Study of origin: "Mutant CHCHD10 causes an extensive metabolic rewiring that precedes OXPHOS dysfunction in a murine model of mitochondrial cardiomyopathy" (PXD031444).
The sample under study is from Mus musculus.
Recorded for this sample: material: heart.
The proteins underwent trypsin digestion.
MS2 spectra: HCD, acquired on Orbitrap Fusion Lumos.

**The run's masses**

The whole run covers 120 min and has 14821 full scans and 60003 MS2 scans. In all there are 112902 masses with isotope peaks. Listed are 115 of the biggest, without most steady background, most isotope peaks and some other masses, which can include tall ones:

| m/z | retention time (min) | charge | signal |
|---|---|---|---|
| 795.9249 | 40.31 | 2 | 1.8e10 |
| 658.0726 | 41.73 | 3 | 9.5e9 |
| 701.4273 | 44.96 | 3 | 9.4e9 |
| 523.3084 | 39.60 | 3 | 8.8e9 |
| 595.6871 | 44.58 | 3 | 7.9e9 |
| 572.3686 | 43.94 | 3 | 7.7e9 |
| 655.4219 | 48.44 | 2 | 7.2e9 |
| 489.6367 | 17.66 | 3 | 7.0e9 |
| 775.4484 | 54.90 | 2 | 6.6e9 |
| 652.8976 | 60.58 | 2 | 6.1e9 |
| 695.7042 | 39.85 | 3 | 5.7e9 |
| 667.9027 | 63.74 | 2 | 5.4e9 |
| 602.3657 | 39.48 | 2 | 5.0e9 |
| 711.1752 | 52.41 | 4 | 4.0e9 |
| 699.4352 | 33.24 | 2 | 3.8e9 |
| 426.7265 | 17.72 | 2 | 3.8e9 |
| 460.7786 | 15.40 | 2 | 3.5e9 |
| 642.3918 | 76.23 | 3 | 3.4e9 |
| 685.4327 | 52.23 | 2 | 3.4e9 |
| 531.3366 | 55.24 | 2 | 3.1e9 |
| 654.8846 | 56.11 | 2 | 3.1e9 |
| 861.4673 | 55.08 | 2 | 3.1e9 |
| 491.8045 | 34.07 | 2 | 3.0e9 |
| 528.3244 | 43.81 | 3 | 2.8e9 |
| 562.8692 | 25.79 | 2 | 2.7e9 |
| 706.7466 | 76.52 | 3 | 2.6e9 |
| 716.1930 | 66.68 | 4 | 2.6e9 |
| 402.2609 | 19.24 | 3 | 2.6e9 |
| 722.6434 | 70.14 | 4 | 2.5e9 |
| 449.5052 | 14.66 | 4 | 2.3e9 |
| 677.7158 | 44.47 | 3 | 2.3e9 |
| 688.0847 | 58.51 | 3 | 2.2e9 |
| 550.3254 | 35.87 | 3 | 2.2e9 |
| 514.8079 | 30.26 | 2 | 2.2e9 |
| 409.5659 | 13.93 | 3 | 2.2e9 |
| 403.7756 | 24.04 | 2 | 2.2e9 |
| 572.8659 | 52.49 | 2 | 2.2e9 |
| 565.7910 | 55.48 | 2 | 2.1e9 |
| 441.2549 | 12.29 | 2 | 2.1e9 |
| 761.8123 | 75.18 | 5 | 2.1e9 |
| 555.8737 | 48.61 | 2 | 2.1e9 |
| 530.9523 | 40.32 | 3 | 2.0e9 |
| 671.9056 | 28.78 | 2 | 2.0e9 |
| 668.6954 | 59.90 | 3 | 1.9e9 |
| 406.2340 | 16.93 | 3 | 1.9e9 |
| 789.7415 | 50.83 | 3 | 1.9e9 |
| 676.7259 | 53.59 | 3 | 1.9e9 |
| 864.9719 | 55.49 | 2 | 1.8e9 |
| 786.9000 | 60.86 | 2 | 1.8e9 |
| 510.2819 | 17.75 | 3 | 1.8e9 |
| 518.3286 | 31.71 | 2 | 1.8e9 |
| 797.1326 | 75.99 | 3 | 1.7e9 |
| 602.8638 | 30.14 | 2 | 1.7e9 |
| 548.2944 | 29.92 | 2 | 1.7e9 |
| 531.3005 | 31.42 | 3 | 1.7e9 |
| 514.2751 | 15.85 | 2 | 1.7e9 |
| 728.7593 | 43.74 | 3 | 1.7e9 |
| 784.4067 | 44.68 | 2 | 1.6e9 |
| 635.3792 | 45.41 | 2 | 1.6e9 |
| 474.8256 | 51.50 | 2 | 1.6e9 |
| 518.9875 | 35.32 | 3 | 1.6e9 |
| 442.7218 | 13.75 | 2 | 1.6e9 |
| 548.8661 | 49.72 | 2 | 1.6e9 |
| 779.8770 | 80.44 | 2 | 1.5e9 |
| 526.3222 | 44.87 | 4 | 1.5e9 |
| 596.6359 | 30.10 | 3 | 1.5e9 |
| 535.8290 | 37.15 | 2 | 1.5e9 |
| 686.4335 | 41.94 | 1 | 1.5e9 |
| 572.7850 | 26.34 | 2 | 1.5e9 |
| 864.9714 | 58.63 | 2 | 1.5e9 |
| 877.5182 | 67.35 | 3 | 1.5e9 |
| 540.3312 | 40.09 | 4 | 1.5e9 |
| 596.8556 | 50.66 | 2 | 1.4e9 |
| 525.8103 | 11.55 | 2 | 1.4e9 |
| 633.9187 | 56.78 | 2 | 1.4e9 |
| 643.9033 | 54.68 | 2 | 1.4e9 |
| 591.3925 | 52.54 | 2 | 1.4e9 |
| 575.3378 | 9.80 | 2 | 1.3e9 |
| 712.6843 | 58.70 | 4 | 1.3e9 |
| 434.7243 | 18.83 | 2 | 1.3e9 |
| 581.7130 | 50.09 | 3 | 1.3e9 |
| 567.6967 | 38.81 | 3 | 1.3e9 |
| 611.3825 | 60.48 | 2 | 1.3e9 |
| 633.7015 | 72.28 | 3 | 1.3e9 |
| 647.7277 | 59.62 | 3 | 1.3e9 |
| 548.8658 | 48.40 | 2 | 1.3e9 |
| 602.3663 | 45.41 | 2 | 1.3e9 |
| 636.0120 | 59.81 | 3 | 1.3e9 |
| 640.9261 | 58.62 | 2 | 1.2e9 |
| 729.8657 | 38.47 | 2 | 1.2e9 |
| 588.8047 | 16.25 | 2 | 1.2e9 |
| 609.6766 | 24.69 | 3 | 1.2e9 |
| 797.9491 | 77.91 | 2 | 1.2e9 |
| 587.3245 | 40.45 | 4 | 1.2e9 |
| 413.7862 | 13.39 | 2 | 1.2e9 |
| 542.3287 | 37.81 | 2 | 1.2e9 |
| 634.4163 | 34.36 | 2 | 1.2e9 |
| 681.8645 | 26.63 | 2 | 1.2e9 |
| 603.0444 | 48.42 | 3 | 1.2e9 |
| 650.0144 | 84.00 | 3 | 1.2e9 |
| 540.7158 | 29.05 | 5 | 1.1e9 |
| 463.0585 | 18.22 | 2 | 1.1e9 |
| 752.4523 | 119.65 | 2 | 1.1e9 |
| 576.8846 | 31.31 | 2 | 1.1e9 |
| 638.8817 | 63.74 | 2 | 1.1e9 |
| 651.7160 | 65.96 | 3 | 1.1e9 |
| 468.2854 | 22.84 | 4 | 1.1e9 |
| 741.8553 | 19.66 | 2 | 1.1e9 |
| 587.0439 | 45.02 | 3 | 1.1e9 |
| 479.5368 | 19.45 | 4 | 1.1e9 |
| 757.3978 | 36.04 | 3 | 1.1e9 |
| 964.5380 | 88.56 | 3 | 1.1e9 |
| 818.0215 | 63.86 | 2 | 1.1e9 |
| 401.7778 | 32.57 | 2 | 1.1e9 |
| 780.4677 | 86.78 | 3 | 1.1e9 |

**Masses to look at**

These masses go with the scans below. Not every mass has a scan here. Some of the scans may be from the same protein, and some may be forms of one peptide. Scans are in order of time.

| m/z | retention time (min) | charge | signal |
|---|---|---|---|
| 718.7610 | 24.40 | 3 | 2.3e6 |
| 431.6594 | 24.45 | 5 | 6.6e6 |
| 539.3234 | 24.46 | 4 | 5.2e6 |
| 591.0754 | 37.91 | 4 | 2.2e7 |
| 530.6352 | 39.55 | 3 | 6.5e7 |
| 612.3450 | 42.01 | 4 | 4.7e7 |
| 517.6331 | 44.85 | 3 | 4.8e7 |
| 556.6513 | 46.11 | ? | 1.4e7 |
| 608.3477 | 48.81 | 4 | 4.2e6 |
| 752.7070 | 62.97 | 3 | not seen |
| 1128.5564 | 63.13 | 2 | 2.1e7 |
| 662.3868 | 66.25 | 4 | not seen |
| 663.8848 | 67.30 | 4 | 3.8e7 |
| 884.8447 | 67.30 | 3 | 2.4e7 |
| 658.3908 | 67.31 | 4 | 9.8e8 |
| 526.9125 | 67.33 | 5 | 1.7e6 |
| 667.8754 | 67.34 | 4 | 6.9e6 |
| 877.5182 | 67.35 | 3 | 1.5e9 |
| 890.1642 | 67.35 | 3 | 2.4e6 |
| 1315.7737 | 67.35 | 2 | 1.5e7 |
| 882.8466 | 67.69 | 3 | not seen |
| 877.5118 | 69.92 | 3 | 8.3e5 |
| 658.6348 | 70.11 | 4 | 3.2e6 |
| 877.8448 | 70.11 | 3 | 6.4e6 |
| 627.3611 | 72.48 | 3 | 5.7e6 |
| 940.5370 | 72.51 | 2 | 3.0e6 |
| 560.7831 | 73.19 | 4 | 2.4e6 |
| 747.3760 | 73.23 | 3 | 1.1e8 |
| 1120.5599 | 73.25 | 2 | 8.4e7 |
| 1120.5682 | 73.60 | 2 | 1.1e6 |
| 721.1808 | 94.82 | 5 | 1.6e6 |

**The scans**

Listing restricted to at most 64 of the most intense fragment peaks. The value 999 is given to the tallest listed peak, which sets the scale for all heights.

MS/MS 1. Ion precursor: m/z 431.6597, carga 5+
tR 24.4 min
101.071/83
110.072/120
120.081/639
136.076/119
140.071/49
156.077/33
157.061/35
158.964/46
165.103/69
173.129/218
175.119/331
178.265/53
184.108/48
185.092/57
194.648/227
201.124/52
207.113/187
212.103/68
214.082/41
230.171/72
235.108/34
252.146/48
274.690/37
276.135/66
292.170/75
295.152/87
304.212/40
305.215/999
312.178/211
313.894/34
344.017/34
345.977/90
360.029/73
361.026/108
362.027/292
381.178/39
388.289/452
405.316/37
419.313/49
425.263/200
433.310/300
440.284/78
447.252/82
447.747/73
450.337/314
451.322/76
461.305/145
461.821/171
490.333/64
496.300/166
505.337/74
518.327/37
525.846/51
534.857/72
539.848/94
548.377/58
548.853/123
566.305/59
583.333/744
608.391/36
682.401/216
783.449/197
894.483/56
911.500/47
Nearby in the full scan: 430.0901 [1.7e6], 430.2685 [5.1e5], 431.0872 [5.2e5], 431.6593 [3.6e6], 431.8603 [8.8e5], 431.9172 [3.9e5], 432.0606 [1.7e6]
Best match: [TMTpro]-KK[TMTpro]GSSFQTVSALHR, high; K[TMTpro]K[TMTpro]GSSFQTVSALHR, very low
Protein: Myosin-6 (Myh6, Q02566) (or a close relative)
Fragment ions for the first candidate:
175.119 y1 +R
312.178 y2 +H
425.263 y3 +L
496.300 y4 +A
583.333 y5 +S
292.170 y5++
682.401 y6 +V
783.449 y7 +T
911.500 y8 +Q
433.310 b1 +[TMTpro]-K
461.821 b3++ +K[TMTpro]G
505.337 b4++ +S
548.853 b5++ +S
295.152 y2-NH3
566.305 y5-NH3
894.483 y8-NH3
447.252 y8-H2O++
447.747 y8-NH3++
539.848 b5-H2O++
405.316 a1
173.129 int TV-CO
201.124 int TV
207.113 int SF-CO
235.108 int SF
276.135 int FQ
490.333 int K[TMTpro]G
101.071 imm. Q
110.072 imm. H
120.081 imm. F
305.215 intact tag

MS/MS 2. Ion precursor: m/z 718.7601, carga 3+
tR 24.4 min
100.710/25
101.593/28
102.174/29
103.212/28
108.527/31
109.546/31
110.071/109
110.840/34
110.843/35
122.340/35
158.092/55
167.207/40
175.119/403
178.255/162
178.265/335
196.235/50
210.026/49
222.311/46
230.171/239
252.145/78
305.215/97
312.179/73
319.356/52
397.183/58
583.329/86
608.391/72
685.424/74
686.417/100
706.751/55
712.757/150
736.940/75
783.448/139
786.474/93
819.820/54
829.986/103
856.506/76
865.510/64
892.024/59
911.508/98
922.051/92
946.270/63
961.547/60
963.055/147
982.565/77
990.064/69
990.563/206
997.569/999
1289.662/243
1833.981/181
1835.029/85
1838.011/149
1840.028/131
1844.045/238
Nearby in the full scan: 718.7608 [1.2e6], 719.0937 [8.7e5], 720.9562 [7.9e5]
The same neutral mass as scan 1, in a different charge state and at about the same time. Shared peaks include scan 1's y1, y2, y5, y7 and y8.
Best match: [TMTpro]-KK[TMTpro]GSSFQTVSALHR, high; K[TMTpro]K[TMTpro]GSSFQTVSALHR, very low
Protein: Myosin-6 (Myh6, Q02566) (or a close relative)
Fragment ions for the first candidate:
175.119 y1 +R
312.179 y2 +H
583.329 y5 +SAL
783.448 y7 +TV
911.508 y8 +Q
1289.662 y12
686.417 b7++
736.940 b8++ +T
786.474 b9++ +V
829.986 b10++ +S
865.510 b11++ +A
922.051 b12++ +L
158.092 y1-NH3
856.506 b11-H2O++
712.757 p-H2O+++
110.071 imm. H
305.215 intact tag

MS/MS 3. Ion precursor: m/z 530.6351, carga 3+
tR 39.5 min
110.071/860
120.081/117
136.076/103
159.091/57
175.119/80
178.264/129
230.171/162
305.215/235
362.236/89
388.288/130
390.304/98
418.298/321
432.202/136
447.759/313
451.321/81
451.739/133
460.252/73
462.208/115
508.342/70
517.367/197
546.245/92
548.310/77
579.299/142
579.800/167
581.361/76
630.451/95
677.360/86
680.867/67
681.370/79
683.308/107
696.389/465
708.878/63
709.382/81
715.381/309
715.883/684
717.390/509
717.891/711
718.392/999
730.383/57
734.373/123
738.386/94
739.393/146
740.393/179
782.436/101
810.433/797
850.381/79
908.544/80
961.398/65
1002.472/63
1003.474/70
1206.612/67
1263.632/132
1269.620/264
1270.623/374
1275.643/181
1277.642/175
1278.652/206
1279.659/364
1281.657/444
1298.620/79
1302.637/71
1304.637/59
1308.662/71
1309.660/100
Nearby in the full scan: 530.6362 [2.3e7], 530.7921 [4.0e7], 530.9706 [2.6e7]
Best match: no reliable match

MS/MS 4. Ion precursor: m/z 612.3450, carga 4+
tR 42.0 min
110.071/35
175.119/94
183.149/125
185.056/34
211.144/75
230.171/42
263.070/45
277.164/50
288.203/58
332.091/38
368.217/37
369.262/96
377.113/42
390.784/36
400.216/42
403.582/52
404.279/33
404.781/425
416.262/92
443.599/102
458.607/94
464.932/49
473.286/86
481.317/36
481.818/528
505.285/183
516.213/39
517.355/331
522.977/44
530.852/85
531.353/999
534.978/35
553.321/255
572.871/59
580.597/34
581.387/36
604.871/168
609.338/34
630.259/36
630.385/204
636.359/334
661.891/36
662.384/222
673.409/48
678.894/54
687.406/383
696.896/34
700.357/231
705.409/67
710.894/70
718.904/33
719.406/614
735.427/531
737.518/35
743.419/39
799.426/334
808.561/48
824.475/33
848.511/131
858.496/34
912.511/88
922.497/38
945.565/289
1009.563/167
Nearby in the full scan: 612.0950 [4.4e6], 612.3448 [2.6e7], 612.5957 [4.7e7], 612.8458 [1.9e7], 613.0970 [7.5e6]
Best match: [TMTpro]-K[TMTpro]APGVM[Oxidation]DNPLVM[Oxidation]HQLR, very high
Protein: Myosin-6 (Myh6, Q02566)
Fragment ions:
175.119 y1 +R
288.203 y2 +L
416.262 y3 +Q
553.321 y4 +H
277.164 y4++
700.357 y5 +M[Oxidation]
799.426 y6 +V
400.216 y6++
912.511 y7 +L
1009.563 y8 +P
505.285 y8++
737.518 b1 +[TMTpro]-K[TMTpro]
369.262 b1++
808.561 b2 +A
404.781 b2++
481.818 b4++ +PG
531.353 b5++ +V
604.871 b6++ +M[Oxidation]
662.384 b7++ +D
719.406 b8++ +N
824.475 b10++ +PL
636.359 y5-CH4SO
735.427 y6-CH4SO
368.217 y6-CH4SO++
848.511 y7-CH4SO
945.565 y8-CH4SO
473.286 y8-CH4SO++
710.894 b8-NH3++
183.149 int PL-CO
211.144 int PL
263.070 int M[Oxidation]D
377.113 int M[Oxidation]DN
516.213 int PGVM[Oxidation]D
630.259 int PGVM[Oxidation]DN
110.071 imm. H

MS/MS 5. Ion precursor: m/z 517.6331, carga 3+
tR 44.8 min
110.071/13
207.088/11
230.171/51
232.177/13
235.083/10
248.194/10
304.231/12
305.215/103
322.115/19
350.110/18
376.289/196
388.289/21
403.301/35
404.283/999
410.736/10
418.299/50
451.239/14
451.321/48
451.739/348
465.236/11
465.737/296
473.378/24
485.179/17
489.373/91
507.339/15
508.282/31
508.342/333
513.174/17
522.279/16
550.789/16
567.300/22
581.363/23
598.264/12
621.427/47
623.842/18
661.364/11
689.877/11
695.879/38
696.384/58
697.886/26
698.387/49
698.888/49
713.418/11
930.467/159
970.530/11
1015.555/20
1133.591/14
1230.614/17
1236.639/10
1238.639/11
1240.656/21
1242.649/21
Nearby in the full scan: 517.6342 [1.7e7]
Best match: [TMTpro]-LYDN[Ammonia-loss]HLGK[TMTpro], moderate
Protein: Myosin-6 (Myh6, Q02566) (or a close relative), if the peptide is right
Fragment ions:
451.321 y1 +K[TMTpro]
508.342 y2 +G
621.427 y3 +L
970.530 y6 +DN[Ammonia-loss]H
1133.591 y7 +Y
567.300 y7++
418.299 b1 +[TMTpro]-L
581.363 b2 +Y
696.384 b3 +D
930.467 b5 +N[Ammonia-loss]H
465.737 b5++
522.279 b6++ +L
550.789 b7++ +G
350.110 int DN[Ammonia-loss]H
513.174 int YDN[Ammonia-loss]H
110.071 imm. H
305.215 intact tag

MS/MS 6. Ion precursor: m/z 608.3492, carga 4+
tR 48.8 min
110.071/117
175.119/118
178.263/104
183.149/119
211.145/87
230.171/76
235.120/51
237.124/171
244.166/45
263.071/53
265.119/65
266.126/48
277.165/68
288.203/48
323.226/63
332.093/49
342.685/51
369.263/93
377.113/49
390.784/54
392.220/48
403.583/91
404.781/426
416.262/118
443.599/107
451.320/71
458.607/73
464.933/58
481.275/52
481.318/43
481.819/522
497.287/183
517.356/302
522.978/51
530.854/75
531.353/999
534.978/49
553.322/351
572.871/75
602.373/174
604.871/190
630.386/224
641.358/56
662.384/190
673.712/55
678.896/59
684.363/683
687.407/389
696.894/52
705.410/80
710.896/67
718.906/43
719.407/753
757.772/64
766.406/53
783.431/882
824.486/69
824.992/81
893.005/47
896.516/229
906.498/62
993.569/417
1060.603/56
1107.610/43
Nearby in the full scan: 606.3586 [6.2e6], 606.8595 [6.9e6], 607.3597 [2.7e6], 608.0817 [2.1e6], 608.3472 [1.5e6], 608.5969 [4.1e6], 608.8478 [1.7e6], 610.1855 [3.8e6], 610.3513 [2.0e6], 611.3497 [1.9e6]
Compared with scan 4, this peptide measures about 15.98 Da lighter. Shared peaks include scan 4's b6++, b7++, b8++, y1, y2, y3, y4 and y4++. Moved by the same mass, divided by the ion's charge: scan 4's y5 to 684.363, y6 to 783.431, y6++ to 392.220, y7 to 896.516, y8 to 993.569.
Best match: [TMTpro]-K[TMTpro]APGVM[Oxidation]DNPLVMHQLR, very high
Protein: Myosin-6 (Myh6, Q02566)
Fragment ions:
175.119 y1 +R
288.203 y2 +L
416.262 y3 +Q
553.322 y4 +H
277.165 y4++
684.363 y5 +M
342.685 y5++
783.431 y6 +V
392.220 y6++
896.516 y7 +L
993.569 y8 +P
497.287 y8++
1107.610 y9 +N
369.263 b1++ +[TMTpro]-K[TMTpro]
404.781 b2++ +A
481.819 b4++ +PG
531.353 b5++ +V
604.871 b6++ +M[Oxidation]
662.384 b7++ +D
719.407 b8++ +N
766.406 y6-NH3
710.896 b8-NH3++
183.149 int PL-CO
211.145 int PL
263.071 int M[Oxidation]D
266.126 int HQ
377.113 int M[Oxidation]DN
110.071 imm. H

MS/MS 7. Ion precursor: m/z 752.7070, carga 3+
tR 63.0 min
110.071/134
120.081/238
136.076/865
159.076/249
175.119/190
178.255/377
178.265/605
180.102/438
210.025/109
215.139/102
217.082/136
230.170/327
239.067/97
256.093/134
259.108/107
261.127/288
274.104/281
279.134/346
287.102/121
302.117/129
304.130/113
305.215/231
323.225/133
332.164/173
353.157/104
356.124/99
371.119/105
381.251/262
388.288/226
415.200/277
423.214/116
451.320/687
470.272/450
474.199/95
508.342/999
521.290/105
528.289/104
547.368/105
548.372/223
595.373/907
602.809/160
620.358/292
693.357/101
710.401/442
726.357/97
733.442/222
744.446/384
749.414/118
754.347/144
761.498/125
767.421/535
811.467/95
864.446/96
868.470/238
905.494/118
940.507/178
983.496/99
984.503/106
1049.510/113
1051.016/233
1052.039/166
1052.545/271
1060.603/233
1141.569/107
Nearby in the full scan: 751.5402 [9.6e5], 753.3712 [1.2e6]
Best match: LM[Oxidation]ATLFSTYASADTGDSGK[TMTpro], very high
Protein: Myosin-6 (Myh6, Q02566)
Fragment ions:
451.320 y1 +K[TMTpro]
508.342 y2 +G
595.373 y3 +S
710.401 y4 +D
767.421 y5 +G
868.470 y6 +T
983.496 y7 +D
1141.569 y9 +SA
261.127 b2 +LM[Oxidation]
332.164 b3 +A
749.414 y5-H2O
415.200 b4-H2O
528.289 b5-H2O
256.093 int SAD-H2O
274.104 int SAD
120.081 imm. F
136.076 imm. Y
305.215 intact tag
984.503 y7 isotope

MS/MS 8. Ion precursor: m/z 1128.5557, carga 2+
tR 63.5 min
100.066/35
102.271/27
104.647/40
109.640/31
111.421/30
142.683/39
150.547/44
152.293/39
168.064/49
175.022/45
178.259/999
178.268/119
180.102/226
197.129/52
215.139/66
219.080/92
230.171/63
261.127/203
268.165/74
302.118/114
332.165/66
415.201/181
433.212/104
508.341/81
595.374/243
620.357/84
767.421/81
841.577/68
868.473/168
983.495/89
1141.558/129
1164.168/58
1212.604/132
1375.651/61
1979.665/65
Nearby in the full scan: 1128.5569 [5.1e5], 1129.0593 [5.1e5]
The same neutral mass as scan 7, in a different charge state. Recurring here: scan 7's b2, b3, y2, y3, y5, y6, y7 and y9.
Best match: LM[Oxidation]ATLFSTYASADTGDSGK[TMTpro], very high
Protein: Myosin-6 (Myh6, Q02566)
Fragment ions:
508.341 y2 +GK[TMTpro]
595.374 y3 +S
767.421 y5 +GD
868.473 y6 +T
983.495 y7 +D
1141.558 y9 +SA
1212.604 y10 +A
261.127 b2 +LM[Oxidation]
332.165 b3 +A
433.212 b4 +T
197.129 b2-CH4SO
268.165 b3-CH4SO
415.201 b4-H2O

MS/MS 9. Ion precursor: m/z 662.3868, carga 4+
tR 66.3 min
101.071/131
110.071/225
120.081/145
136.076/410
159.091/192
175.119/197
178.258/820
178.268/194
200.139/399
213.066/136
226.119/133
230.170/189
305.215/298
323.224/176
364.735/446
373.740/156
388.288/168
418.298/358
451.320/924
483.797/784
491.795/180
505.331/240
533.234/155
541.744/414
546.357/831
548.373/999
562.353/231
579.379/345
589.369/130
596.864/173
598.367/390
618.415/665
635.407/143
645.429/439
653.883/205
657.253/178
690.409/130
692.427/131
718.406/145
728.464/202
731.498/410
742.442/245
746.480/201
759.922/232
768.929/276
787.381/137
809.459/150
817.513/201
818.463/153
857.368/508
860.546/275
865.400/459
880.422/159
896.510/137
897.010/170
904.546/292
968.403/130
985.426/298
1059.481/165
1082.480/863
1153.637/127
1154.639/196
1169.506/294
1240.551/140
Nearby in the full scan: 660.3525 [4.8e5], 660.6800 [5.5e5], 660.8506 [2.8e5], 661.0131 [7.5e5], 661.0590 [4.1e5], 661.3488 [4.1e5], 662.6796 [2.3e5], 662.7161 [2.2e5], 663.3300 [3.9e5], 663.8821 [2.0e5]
Best match: [TMTpro]-NK[TMTpro]DP[Oxidation]LNETVVGLYQK[TMTpro], moderate
Protein: Myosin-6 (Myh6, Q02566) (or a close relative), if the peptide is right
Fragment ions:
451.320 y1 +K[TMTpro]
579.379 y2 +Q
742.442 y3 +Y
483.797 b3++ +[TMTpro]-NK[TMTpro]D
596.864 b5++ +P[Oxidation]L
653.883 b6++ +N
718.406 b7++ +E
768.929 b8++ +T
818.463 b9++ +V
896.510 b11++ +VG
562.353 y2-NH3
759.922 b8-H2O++
809.459 b9-H2O++
101.071 imm. Q
136.076 imm. Y
305.215 intact tag
897.010 b11++ isotope

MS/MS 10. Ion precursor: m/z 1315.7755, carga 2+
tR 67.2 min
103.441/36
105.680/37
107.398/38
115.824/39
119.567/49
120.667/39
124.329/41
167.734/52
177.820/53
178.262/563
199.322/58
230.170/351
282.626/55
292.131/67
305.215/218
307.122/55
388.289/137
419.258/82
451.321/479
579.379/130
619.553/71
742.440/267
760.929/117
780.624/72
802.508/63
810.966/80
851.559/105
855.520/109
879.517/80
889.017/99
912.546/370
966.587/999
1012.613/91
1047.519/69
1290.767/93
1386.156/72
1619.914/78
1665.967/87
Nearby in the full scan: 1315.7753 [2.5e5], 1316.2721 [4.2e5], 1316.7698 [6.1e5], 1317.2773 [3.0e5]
Best match: [TMTpro]-NK[TMTpro]DPLNETVVGLYQK[TMTpro], very high
Protein: Myosin-6 (Myh6, Q02566) (or a close relative)
Fragment ions:
451.321 y1 +K[TMTpro]
579.379 y2 +Q
742.440 y3 +Y
855.520 y4 +L
912.546 y5 +G
419.258 b1 +[TMTpro]-N
851.559 b2 +K[TMTpro]
966.587 b3 +D
1290.767 b6 +PLN
760.929 b8++ +ET
1619.914 b9 +V
879.517 b11-H2O++
292.131 int YQ
305.215 intact tag

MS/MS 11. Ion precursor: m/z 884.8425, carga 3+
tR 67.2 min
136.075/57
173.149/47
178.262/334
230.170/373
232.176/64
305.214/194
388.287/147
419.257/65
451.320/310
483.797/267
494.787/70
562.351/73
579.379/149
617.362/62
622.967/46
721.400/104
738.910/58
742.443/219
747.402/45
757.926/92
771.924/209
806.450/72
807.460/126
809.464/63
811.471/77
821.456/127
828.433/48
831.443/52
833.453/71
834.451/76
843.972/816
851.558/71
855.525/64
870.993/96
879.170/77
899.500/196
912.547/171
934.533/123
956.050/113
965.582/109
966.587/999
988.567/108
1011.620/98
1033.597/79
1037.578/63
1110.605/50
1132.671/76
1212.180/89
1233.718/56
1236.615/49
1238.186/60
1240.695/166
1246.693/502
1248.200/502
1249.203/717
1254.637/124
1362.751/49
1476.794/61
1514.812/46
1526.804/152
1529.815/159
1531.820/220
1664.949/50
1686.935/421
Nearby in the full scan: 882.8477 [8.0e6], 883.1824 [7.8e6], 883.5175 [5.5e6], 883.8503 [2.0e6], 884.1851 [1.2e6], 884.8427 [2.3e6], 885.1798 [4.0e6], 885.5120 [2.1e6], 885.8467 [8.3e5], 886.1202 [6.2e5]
Against scan 10, this peptide measures about 21.97 Da heavier. The peaks in common include that scan's b1, b2, b3, y1, y2, y3, y4 and y5. Shifted by that mass, divided by the ion's charge: scan 10's b8++ to 771.924.
Best match: [TMTpro]-NK[TMTpro]DPLNETVVGLYQK[TMTpro], carrying a sodium ion in place of a proton (+21.982 Da) at an undetermined site, high
Protein: Myosin-6 (Myh6, Q02566) (or a close relative)
Fragment ions:
451.320 y1 +K[TMTpro]
579.379 y2 +Q
742.443 y3 +Y
855.525 y4 +L
912.547 y5 +G
1011.620 y6 +V
1362.751 y9 +E[Cation:Na]TV
1476.794 y10 +N
738.910 y10++
1686.935 y12 +PL
843.972 y12++
419.257 b1 +[TMTpro]-N
851.558 b2 +K[TMTpro]
966.587 b3 +D
483.797 b3++
721.400 b7++
771.924 b8++ +T
821.456 b9++ +V
870.993 b10++ +V
899.500 b11++ +G
956.050 b12++ +L
1037.578 b13++ +Y
562.351 y2-NH3
879.170 p-NH3+++
136.075 imm. Y
305.214 intact tag

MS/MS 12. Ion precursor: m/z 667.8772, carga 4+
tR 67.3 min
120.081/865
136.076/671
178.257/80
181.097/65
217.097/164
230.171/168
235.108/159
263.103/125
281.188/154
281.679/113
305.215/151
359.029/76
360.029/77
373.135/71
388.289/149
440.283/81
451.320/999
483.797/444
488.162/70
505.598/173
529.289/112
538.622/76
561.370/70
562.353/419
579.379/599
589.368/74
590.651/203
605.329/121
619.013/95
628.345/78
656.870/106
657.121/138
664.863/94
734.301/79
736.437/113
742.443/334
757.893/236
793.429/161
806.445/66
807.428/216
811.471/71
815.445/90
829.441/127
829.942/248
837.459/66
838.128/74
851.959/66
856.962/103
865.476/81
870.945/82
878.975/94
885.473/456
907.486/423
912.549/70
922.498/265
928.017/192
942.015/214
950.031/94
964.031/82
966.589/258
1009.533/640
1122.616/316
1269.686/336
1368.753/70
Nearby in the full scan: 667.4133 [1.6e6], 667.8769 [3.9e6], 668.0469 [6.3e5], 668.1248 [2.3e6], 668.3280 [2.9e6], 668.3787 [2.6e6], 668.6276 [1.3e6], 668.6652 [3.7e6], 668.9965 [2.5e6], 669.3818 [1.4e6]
Relative to scan 10, this peptide measures about 37.94 Da heavier. Recurring here: that scan's b3, y1, y2, y3 and y5.
Best match: [TMTpro]-NK[TMTpro]DPLNETVVGLYQK[TMTpro] plus a calcium ion in place of two protons (+37.947 Da), site not determined, high
Protein: Myosin-6 (Myh6, Q02566) (or a close relative)
Fragment ions:
451.320 y1 +K[TMTpro]
579.379 y2 +Q
742.443 y3 +Y
912.549 y5 +GL
851.959 y12++
966.589 b3 +[TMTpro]-NK[TMTpro]D
483.797 b3++
829.441 b9++
878.975 b10++ +V
907.486 b11++ +G
964.031 b12++ +L
561.370 y2-H2O
562.353 y2-NH3
281.679 y2-NH3++
136.076 imm. Y
305.215 intact tag
829.942 b9++ isotope

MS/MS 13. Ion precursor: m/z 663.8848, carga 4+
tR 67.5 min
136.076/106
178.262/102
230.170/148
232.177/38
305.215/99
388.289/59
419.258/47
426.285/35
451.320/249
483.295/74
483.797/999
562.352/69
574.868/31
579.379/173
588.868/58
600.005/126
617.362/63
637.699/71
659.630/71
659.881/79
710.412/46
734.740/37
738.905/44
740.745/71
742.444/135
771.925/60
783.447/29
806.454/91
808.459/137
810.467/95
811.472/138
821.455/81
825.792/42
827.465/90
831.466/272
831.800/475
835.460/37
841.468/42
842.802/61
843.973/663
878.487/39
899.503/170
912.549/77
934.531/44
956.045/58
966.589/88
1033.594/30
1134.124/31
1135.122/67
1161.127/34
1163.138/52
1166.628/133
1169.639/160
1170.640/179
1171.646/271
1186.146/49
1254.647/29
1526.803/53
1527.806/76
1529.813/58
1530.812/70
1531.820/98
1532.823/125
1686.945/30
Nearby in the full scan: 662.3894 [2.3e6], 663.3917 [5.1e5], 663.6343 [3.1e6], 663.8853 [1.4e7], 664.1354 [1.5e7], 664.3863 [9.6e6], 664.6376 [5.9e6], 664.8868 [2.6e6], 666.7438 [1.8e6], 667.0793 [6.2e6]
The same neutral mass and time as scan 11, whose b11++, b12++, y2, y3, y5, y10++, y12 and y12++ recur. So it is probably the same peptide, though this scan can't settle it alone.
Best match: unidentified

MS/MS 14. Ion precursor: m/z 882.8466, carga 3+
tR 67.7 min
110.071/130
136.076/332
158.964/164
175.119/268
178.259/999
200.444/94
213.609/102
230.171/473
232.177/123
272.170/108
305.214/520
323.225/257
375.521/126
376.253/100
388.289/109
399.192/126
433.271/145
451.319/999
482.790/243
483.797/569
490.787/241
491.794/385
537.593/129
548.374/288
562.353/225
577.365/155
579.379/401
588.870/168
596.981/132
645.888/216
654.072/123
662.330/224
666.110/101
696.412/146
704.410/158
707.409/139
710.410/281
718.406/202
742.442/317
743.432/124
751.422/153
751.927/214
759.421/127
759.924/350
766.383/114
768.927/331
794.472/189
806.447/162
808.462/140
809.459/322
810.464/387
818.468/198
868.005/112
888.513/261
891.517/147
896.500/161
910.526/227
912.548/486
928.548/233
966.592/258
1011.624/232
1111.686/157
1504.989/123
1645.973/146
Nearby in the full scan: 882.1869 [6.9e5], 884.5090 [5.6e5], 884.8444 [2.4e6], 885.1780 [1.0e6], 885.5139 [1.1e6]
Best match: no reliable match

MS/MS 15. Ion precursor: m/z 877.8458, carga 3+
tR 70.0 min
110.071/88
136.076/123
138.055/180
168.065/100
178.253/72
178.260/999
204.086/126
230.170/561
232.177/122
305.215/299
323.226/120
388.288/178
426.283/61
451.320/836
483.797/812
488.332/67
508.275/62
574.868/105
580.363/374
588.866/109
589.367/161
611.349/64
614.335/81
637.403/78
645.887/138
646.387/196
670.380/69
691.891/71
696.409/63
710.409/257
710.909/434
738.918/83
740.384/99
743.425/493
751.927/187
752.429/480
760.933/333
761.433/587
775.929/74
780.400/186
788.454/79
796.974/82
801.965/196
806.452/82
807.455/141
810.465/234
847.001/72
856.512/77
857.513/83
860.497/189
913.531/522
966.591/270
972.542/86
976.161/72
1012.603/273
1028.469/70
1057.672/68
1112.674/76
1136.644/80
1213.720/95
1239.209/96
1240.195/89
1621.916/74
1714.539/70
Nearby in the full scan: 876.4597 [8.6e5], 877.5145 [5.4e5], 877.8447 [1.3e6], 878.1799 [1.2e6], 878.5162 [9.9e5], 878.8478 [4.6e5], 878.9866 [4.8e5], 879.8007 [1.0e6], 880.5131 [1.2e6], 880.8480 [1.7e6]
Against scan 10, the neutral mass is about 0.98 Da heavier. The peaks in common include scan 10's b3, b8++ and y1. Moved by the same mass: that scan's y2 to 580.363, y3 to 743.425, y4 to 856.512, y5 to 913.531.
Best match: [TMTpro]-NK[TMTpro]DPLNETVVGLYQ[Deamidated]K[TMTpro], very high
Protein: Myosin-6 (Myh6, Q02566) (or a close relative)
Fragment ions:
451.320 y1 +K[TMTpro]
580.363 y2 +Q[Deamidated]
743.425 y3 +Y
856.512 y4 +L
913.531 y5 +G
1012.603 y6 +V
426.283 b2++ +[TMTpro]-NK[TMTpro]
966.591 b3 +D
483.797 b3++
588.866 b5++ +PL
645.887 b6++ +N
710.409 b7++ +E
760.933 b8++ +T
810.465 b9++ +V
751.927 b8-H2O++
136.076 imm. Y
305.215 intact tag
646.387 b6++ isotope
710.909 b7++ isotope
761.433 b8++ isotope
857.513 y4 isotope

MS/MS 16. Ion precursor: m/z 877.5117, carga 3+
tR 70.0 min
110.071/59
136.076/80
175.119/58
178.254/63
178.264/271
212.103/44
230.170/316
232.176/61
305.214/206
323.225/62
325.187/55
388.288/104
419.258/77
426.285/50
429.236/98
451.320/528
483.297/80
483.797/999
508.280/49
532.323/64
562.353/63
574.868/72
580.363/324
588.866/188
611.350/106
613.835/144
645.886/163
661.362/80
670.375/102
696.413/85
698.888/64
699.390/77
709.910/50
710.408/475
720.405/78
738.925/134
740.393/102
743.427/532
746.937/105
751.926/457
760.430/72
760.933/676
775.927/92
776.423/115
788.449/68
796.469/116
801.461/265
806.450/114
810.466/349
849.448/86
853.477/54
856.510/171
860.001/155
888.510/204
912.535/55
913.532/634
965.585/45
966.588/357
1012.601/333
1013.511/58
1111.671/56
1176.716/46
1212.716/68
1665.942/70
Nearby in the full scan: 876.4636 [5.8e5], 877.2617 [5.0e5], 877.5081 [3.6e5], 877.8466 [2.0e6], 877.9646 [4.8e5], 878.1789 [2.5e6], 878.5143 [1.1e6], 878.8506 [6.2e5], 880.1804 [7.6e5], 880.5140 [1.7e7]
The same neutral mass as scan 10, at another charge, but 3 min later. Shared peaks include scan 10's b1, b3, b8++ and y1.
Best match: [TMTpro]-NK[TMTpro]DPLNETVVGLYQK[TMTpro], high
Protein: Myosin-6 (Myh6, Q02566) (or a close relative)
Fragment ions:
451.320 y1 +K[TMTpro]
419.258 b1 +[TMTpro]-N
426.285 b2++ +K[TMTpro]
966.588 b3 +D
483.797 b3++
532.323 b4++ +P
1176.716 b5 +L
588.866 b5++
645.886 b6++ +N
710.408 b7++ +E
760.933 b8++ +T
810.466 b9++ +V
860.001 b10++ +V
888.510 b11++ +G
562.353 y2-NH3
751.926 b8-H2O++
801.461 b9-H2O++
325.187 int PLN
429.236 int ETVV
136.076 imm. Y
305.214 intact tag

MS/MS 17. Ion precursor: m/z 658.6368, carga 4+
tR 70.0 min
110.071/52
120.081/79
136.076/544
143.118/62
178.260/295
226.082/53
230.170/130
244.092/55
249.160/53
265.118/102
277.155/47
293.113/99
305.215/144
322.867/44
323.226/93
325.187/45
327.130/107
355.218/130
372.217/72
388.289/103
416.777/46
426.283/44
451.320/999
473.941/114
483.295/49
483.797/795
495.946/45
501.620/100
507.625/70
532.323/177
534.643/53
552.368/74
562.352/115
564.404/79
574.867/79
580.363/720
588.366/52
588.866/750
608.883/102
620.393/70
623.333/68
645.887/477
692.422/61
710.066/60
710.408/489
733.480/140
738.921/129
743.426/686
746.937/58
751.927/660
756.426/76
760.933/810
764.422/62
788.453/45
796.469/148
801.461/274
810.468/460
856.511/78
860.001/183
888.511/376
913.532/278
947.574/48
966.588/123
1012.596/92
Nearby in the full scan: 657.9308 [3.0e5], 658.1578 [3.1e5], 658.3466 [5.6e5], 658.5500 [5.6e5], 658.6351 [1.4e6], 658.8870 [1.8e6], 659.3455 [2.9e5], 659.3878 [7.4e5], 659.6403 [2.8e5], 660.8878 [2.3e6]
Same neutral mass as scan 15, in a different charge state and at about the same time. Recurring here: that scan's b8++, b9++, y1, y2, y3, y4, y5 and y6.
Best match: [TMTpro]-NK[TMTpro]DPLNETVVGLYQ[Deamidated]K[TMTpro], very high
Protein: Myosin-6 (Myh6, Q02566) (or a close relative)
Fragment ions:
451.320 y1 +K[TMTpro]
580.363 y2 +Q[Deamidated]
743.426 y3 +Y
372.217 y3++
856.511 y4 +L
913.532 y5 +G
1012.596 y6 +V
426.283 b2++ +[TMTpro]-NK[TMTpro]
966.588 b3 +D
483.797 b3++
532.323 b4++ +P
588.866 b5++ +L
645.887 b6++ +N
710.408 b7++ +E
760.933 b8++ +T
810.468 b9++ +V
860.001 b10++ +V
888.511 b11++ +G
562.352 y2-H2O
751.927 b8-H2O++
801.461 b9-H2O++
226.082 int NE-H2O
244.092 int NE
249.160 int LY-CO
265.118 int YQ[Deamidated]-CO
277.155 int LY
293.113 int YQ[Deamidated]
325.187 int PLN
136.076 imm. Y
305.215 intact tag

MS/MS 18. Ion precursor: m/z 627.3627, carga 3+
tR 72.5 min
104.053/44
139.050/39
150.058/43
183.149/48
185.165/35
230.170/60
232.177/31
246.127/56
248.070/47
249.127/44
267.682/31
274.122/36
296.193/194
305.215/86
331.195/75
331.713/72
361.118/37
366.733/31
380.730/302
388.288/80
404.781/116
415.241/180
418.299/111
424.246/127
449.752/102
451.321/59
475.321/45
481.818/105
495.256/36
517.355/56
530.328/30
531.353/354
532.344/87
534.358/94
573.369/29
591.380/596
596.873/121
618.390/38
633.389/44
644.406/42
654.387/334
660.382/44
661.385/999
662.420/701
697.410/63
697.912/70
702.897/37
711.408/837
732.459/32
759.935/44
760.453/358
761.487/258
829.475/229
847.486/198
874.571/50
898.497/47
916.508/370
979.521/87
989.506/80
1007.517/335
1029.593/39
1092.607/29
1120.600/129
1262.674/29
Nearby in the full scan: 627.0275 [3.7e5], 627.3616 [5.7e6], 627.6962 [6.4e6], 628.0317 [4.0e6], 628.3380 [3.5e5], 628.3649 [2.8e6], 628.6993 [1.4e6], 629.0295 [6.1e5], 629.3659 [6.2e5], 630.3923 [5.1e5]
Against scan 6, the neutral mass is about 550.30 Da lighter. Recurring here: scan 6's b2++, b4++ and b5++.
Best match: [TMTpro]-K[TMTpro]APGVMDNPLVM, very high
Protein: Myosin-6 (Myh6, Q02566)
Fragment ions:
150.058 y1 +M
249.127 y2 +V
404.781 b2++ +[TMTpro]-K[TMTpro]A
481.818 b4++ +PG
531.353 b5++ +V
596.873 b6++ +M
654.387 b7++ +D
711.408 b8++ +N
759.935 b9++ +P
702.897 b8-NH3++
361.118 int MDN
104.053 imm. M
305.215 intact tag

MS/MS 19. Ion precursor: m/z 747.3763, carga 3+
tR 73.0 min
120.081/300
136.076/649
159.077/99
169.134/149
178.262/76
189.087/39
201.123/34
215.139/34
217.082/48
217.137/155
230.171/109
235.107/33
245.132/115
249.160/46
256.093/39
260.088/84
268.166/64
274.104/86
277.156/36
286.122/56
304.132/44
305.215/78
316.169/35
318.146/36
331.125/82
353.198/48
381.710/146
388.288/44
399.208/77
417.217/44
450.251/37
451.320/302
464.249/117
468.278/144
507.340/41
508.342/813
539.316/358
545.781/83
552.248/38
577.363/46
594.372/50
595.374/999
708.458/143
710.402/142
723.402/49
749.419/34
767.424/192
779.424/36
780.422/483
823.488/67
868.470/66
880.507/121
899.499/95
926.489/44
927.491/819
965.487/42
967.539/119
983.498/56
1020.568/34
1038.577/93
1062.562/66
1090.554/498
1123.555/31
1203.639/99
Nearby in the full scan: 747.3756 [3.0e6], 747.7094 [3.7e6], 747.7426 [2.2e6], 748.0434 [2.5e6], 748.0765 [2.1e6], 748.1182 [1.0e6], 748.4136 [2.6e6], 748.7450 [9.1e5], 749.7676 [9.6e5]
Against scan 8, this peptide measures about 15.99 Da lighter. Recurring here: that scan's y2, y3, y5, y6 and y7. Shifted by that mass: that scan's b2 to 245.132, b3 to 316.169, b4 to 417.217.
Best match: LMATLFSTYASADTGDSGK[TMTpro], very high
Protein: Myosin-6 (Myh6, Q02566)
Fragment ions:
451.320 y1 +K[TMTpro]
508.342 y2 +G
595.374 y3 +S
710.402 y4 +D
767.424 y5 +G
868.470 y6 +T
983.498 y7 +D
245.132 b2 +LM
316.169 b3 +A
417.217 b4 +T
577.363 y3-H2O
749.419 y5-H2O
965.487 y7-H2O
1123.555 y9-H2O
399.208 b4-H2O
217.137 a2
159.077 int AS
189.087 int ST
215.139 int TL
217.082 int DT
235.107 int FS
256.093 int SAD-H2O
260.088 int GDS
274.104 int SAD
286.122 int MAT-H2O
304.132 int MAT
120.081 imm. F
136.076 imm. Y
305.215 intact tag

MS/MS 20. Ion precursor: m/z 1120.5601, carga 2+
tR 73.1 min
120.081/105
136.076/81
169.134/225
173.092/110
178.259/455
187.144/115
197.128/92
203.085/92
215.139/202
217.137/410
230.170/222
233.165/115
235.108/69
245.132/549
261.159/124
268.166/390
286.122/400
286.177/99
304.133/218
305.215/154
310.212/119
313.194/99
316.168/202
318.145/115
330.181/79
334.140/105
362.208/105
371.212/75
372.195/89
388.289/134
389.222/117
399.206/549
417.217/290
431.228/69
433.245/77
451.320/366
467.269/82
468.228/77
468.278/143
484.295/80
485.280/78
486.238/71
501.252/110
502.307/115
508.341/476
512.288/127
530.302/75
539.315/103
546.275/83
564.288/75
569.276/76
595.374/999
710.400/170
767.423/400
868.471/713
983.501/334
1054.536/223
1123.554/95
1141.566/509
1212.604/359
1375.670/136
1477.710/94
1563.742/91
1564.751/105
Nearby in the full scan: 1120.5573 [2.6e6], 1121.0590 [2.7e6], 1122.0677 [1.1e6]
The same neutral mass as scan 19, in a different charge state and at about the same time. Recurring here: that scan's b4, y1, y2, y3, y4, y5, y6 and y7.
Best match: LMATLFSTYASADTGDSGK[TMTpro], very high
Protein: Myosin-6 (Myh6, Q02566)
Fragment ions:
451.320 y1 +K[TMTpro]
508.341 y2 +G
595.374 y3 +S
710.400 y4 +D
767.423 y5 +G
868.471 y6 +T
983.501 y7 +D
1054.536 y8 +A
1141.566 y9 +S
1212.604 y10 +A
1375.670 y11 +Y
1563.742 y13 +ST
245.132 b2 +LM
316.168 b3 +A
417.217 b4 +T
530.302 b5 +L
1123.554 y9-H2O
399.206 b4-H2O
512.288 b5-H2O
217.137 a2
389.222 a4
502.307 a5
173.092 int AT
187.144 int TL-CO
197.128 int TL-H2O
203.085 int MA
215.139 int TL
233.165 int LF-CO
235.108 int FS
261.159 int LF
268.166 int ATL-H2O
286.122 int MAT-H2O
286.177 int ATL
304.133 int MAT
362.208 int TLF
433.245 int ATLF
120.081 imm. F
136.076 imm. Y
305.215 intact tag
1564.751 y13 isotope

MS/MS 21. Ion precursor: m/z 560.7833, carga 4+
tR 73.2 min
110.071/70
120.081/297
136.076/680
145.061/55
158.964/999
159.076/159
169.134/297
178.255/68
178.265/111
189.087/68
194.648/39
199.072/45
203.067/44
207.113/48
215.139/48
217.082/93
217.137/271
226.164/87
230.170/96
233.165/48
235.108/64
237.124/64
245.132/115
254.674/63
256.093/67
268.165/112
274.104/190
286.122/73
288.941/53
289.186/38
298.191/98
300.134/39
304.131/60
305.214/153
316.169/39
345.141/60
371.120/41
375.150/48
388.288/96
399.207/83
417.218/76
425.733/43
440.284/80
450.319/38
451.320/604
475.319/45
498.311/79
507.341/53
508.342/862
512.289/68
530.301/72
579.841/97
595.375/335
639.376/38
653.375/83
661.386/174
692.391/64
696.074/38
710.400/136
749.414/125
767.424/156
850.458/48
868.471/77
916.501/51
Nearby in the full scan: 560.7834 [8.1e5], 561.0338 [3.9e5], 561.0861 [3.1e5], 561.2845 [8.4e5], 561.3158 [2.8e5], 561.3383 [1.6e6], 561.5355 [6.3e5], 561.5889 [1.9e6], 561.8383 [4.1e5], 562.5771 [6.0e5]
Same neutral mass as scan 20, in a different charge state and at about the same time. The peaks in common include that scan's b4, b5, y1, y2, y3, y4, y5 and y6.
Best match: LMATLFSTYASADTGDSGK[TMTpro], very high
Protein: Myosin-6 (Myh6, Q02566)
Fragment ions:
451.320 y1 +K[TMTpro]
226.164 y1++
508.342 y2 +G
254.674 y2++
595.375 y3 +S
298.191 y3++
710.400 y4 +D
767.424 y5 +G
868.471 y6 +T
245.132 b2 +LM
316.169 b3 +A
417.218 b4 +T
530.301 b5 +L
289.186 y3-H2O++
692.391 y4-H2O
749.414 y5-H2O
850.458 y6-H2O
425.733 y6-H2O++
399.207 b4-H2O
512.289 b5-H2O
217.137 a2
145.061 int SG
159.076 int AS
189.087 int ST
199.072 int DT-H2O
203.067 int DS
207.113 int FS-CO
215.139 int TL
217.082 int DT
235.108 int FS
256.093 int SAD-H2O
274.104 int SAD
286.122 int MAT-H2O
304.131 int MAT
345.141 int ASAD
375.150 int SADT
120.081 imm. F
136.076 imm. Y
305.214 intact tag

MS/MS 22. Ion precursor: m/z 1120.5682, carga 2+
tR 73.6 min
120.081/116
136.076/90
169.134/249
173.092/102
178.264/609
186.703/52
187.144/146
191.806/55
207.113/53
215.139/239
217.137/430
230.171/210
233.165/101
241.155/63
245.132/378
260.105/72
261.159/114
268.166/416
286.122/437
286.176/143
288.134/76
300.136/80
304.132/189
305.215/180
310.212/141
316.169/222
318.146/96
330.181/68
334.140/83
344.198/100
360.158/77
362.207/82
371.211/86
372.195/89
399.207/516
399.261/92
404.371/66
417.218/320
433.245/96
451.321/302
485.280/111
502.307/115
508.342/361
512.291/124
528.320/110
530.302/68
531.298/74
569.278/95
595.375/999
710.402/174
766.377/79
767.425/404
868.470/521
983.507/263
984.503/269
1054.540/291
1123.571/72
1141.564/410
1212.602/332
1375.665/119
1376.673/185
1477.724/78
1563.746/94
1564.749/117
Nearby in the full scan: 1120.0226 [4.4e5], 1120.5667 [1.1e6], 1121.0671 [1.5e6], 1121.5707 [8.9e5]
The same neutral mass as scan 19, at another charge. The peaks in common include that scan's b4, y1, y2, y3, y4, y5, y6 and y7.
Best match: LMATLFSTYASADTGDSGK[TMTpro], high
Protein: Myosin-6 (Myh6, Q02566)
Fragment ions:
451.321 y1 +K[TMTpro]
508.342 y2 +G
595.375 y3 +S
710.402 y4 +D
767.425 y5 +G
868.470 y6 +T
983.507 y7 +D
1054.540 y8 +A
1141.564 y9 +S
1212.602 y10 +A
1375.665 y11 +Y
1563.746 y13 +ST
245.132 b2 +LM
316.169 b3 +A
417.218 b4 +T
530.302 b5 +L
399.207 b4-H2O
512.291 b5-H2O
217.137 a2
502.307 a5
173.092 int AT
187.144 int TL-CO
215.139 int TL
233.165 int LF-CO
261.159 int LF
268.166 int ATL-H2O
286.122 int MAT-H2O
286.176 int ATL
304.132 int MAT
344.198 int TLF-H2O
362.207 int TLF
433.245 int ATLF
120.081 imm. F
136.076 imm. Y
305.215 intact tag
984.503 y7 isotope
1376.673 y11 isotope
1564.749 y13 isotope

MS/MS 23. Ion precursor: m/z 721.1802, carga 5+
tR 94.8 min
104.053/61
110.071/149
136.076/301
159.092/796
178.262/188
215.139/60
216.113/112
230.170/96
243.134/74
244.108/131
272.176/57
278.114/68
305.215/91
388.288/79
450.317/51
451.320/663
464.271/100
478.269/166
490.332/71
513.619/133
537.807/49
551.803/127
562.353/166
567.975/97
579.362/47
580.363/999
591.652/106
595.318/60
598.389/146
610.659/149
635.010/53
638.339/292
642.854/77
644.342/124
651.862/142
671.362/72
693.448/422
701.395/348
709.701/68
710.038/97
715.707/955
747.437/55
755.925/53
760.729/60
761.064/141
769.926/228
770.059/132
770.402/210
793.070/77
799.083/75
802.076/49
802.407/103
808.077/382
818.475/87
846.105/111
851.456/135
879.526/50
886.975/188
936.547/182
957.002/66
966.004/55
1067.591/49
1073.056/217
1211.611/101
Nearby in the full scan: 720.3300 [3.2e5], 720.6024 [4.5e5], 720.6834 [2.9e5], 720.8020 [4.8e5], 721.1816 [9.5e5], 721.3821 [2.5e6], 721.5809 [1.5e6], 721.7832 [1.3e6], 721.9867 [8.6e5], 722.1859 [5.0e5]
Best match: GK[TMTpro]QEAHFSLVHYAGTVDYNIMGWLEK[TMTpro], very high
Protein: Myosin-6 (Myh6, Q02566)
Fragment ions:
451.320 y1 +K[TMTpro]
580.363 y2 +E
693.448 y3 +L
879.526 y4 +W
936.547 y5 +G
1067.591 y6 +M
490.332 b2 +GK[TMTpro]
747.437 b4 +QE
818.475 b5 +A
478.269 b6++ +H
551.803 b7++ +F
595.318 b8++ +S
651.862 b9++ +L
701.395 b10++ +V
769.926 b11++ +H
513.619 b11+++
851.456 b12++ +Y
567.975 b12+++
886.975 b13++ +A
591.652 b13+++
610.659 b14+++ +G
966.004 b15++ +T
644.342 b15+++
1073.056 b17++ +VD
715.707 b17+++
770.059 b18+++ +Y
1211.611 b19++ +N
808.077 b19+++
562.353 y2-H2O
642.854 b9-H2O++
957.002 b15-H2O++
215.139 int LE-CO
216.113 int GW-CO
243.134 int LE
244.108 int GW
278.114 int YN
104.053 imm. M
110.071 imm. H
136.076 imm. Y
159.092 imm. W
305.215 intact tag

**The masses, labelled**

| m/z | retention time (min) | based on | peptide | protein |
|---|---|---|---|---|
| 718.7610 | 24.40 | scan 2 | [TMTpro]-KK[TMTpro]GSSFQTVSALHR (site uncertain) | Myh6 (or a close relative) |
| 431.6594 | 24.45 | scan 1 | [TMTpro]-KK[TMTpro]GSSFQTVSALHR (site uncertain) | Myh6 (or a close relative) |
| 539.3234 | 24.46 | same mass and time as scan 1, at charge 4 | [TMTpro]-KK[TMTpro]GSSFQTVSALHR (site uncertain) | Myh6 (or a close relative) |
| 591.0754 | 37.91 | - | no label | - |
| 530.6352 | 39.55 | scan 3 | no label | - |
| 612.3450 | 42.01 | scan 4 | [TMTpro]-K[TMTpro]APGVM[Oxidation]DNPLVM[Oxidation]HQLR | Myh6 |
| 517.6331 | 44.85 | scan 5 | [TMTpro]-LYDN[Ammonia-loss]HLGK[TMTpro] (uncertain) | Myh6 (or a close relative), if the peptide is right |
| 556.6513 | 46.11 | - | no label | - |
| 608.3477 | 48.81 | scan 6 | [TMTpro]-K[TMTpro]APGVM[Oxidation]DNPLVMHQLR | Myh6 |
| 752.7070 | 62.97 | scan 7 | LM[Oxidation]ATLFSTYASADTGDSGK[TMTpro] | Myh6 |
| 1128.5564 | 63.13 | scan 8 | LM[Oxidation]ATLFSTYASADTGDSGK[TMTpro] | Myh6 |
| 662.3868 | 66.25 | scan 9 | [TMTpro]-NK[TMTpro]DP[Oxidation]LNETVVGLYQK[TMTpro] (uncertain) | Myh6 (or a close relative), if the peptide is right |
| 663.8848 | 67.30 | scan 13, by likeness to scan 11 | [TMTpro]-NK[TMTpro]DPLNETVVGLYQK[TMTpro] with a sodium ion in place of a proton (+21.982 Da) (unlocalised) | Myh6 (or a close relative) |
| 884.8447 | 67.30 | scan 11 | [TMTpro]-NK[TMTpro]DPLNETVVGLYQK[TMTpro] with a sodium ion in place of a proton (+21.982 Da); the site is not settled | Myh6 (or a close relative) |
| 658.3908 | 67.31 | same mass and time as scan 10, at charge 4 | [TMTpro]-NK[TMTpro]DPLNETVVGLYQK[TMTpro] | Myh6 (or a close relative) |
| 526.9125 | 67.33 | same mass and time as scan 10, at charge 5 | [TMTpro]-NK[TMTpro]DPLNETVVGLYQK[TMTpro] | Myh6 (or a close relative) |
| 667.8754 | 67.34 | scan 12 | [TMTpro]-NK[TMTpro]DPLNETVVGLYQK[TMTpro], carrying a calcium ion in place of two protons (+37.947 Da) at an undetermined site | Myh6 (or a close relative) |
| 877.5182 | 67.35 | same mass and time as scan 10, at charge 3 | [TMTpro]-NK[TMTpro]DPLNETVVGLYQK[TMTpro] | Myh6 (or a close relative) |
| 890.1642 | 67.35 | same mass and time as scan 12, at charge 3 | [TMTpro]-NK[TMTpro]DPLNETVVGLYQK[TMTpro] with a calcium ion in place of two protons (+37.947 Da) (unlocalised) | Myh6 (or a close relative) |
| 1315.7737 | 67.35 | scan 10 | [TMTpro]-NK[TMTpro]DPLNETVVGLYQK[TMTpro] | Myh6 (or a close relative) |
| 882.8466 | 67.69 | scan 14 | no label | - |
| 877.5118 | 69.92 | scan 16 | [TMTpro]-NK[TMTpro]DPLNETVVGLYQK[TMTpro] | Myh6 (or a close relative) |
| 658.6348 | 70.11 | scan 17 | [TMTpro]-NK[TMTpro]DPLNETVVGLYQ[Deamidated]K[TMTpro] | Myh6 (or a close relative) |
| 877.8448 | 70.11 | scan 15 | [TMTpro]-NK[TMTpro]DPLNETVVGLYQ[Deamidated]K[TMTpro] | Myh6 (or a close relative) |
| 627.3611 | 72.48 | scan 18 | [TMTpro]-K[TMTpro]APGVMDNPLVM | Myh6 |
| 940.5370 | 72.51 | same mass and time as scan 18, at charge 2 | [TMTpro]-K[TMTpro]APGVMDNPLVM | Myh6 |
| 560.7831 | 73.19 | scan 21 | LMATLFSTYASADTGDSGK[TMTpro] | Myh6 |
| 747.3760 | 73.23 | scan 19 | LMATLFSTYASADTGDSGK[TMTpro] | Myh6 |
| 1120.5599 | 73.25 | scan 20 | LMATLFSTYASADTGDSGK[TMTpro] | Myh6 |
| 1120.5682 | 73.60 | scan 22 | LMATLFSTYASADTGDSGK[TMTpro] | Myh6 |
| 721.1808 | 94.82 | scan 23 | GK[TMTpro]QEAHFSLVHYAGTVDYNIMGWLEK[TMTpro] | Myh6 |

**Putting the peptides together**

- Scans 1, 2, 4, 6, 7, 8, 10, 11, 12, 15, 16, 17, 18, 19, 20, 21, 22 and 23: 6 peptides of Myosin-6 (Myh6, Q02566). These scans cover residues 572-612, 617-635, 641-654 and 681-696 of its 1938 residues. 2 of the peptides could also come from a close relative. Scans 5 and 9 may belong here too.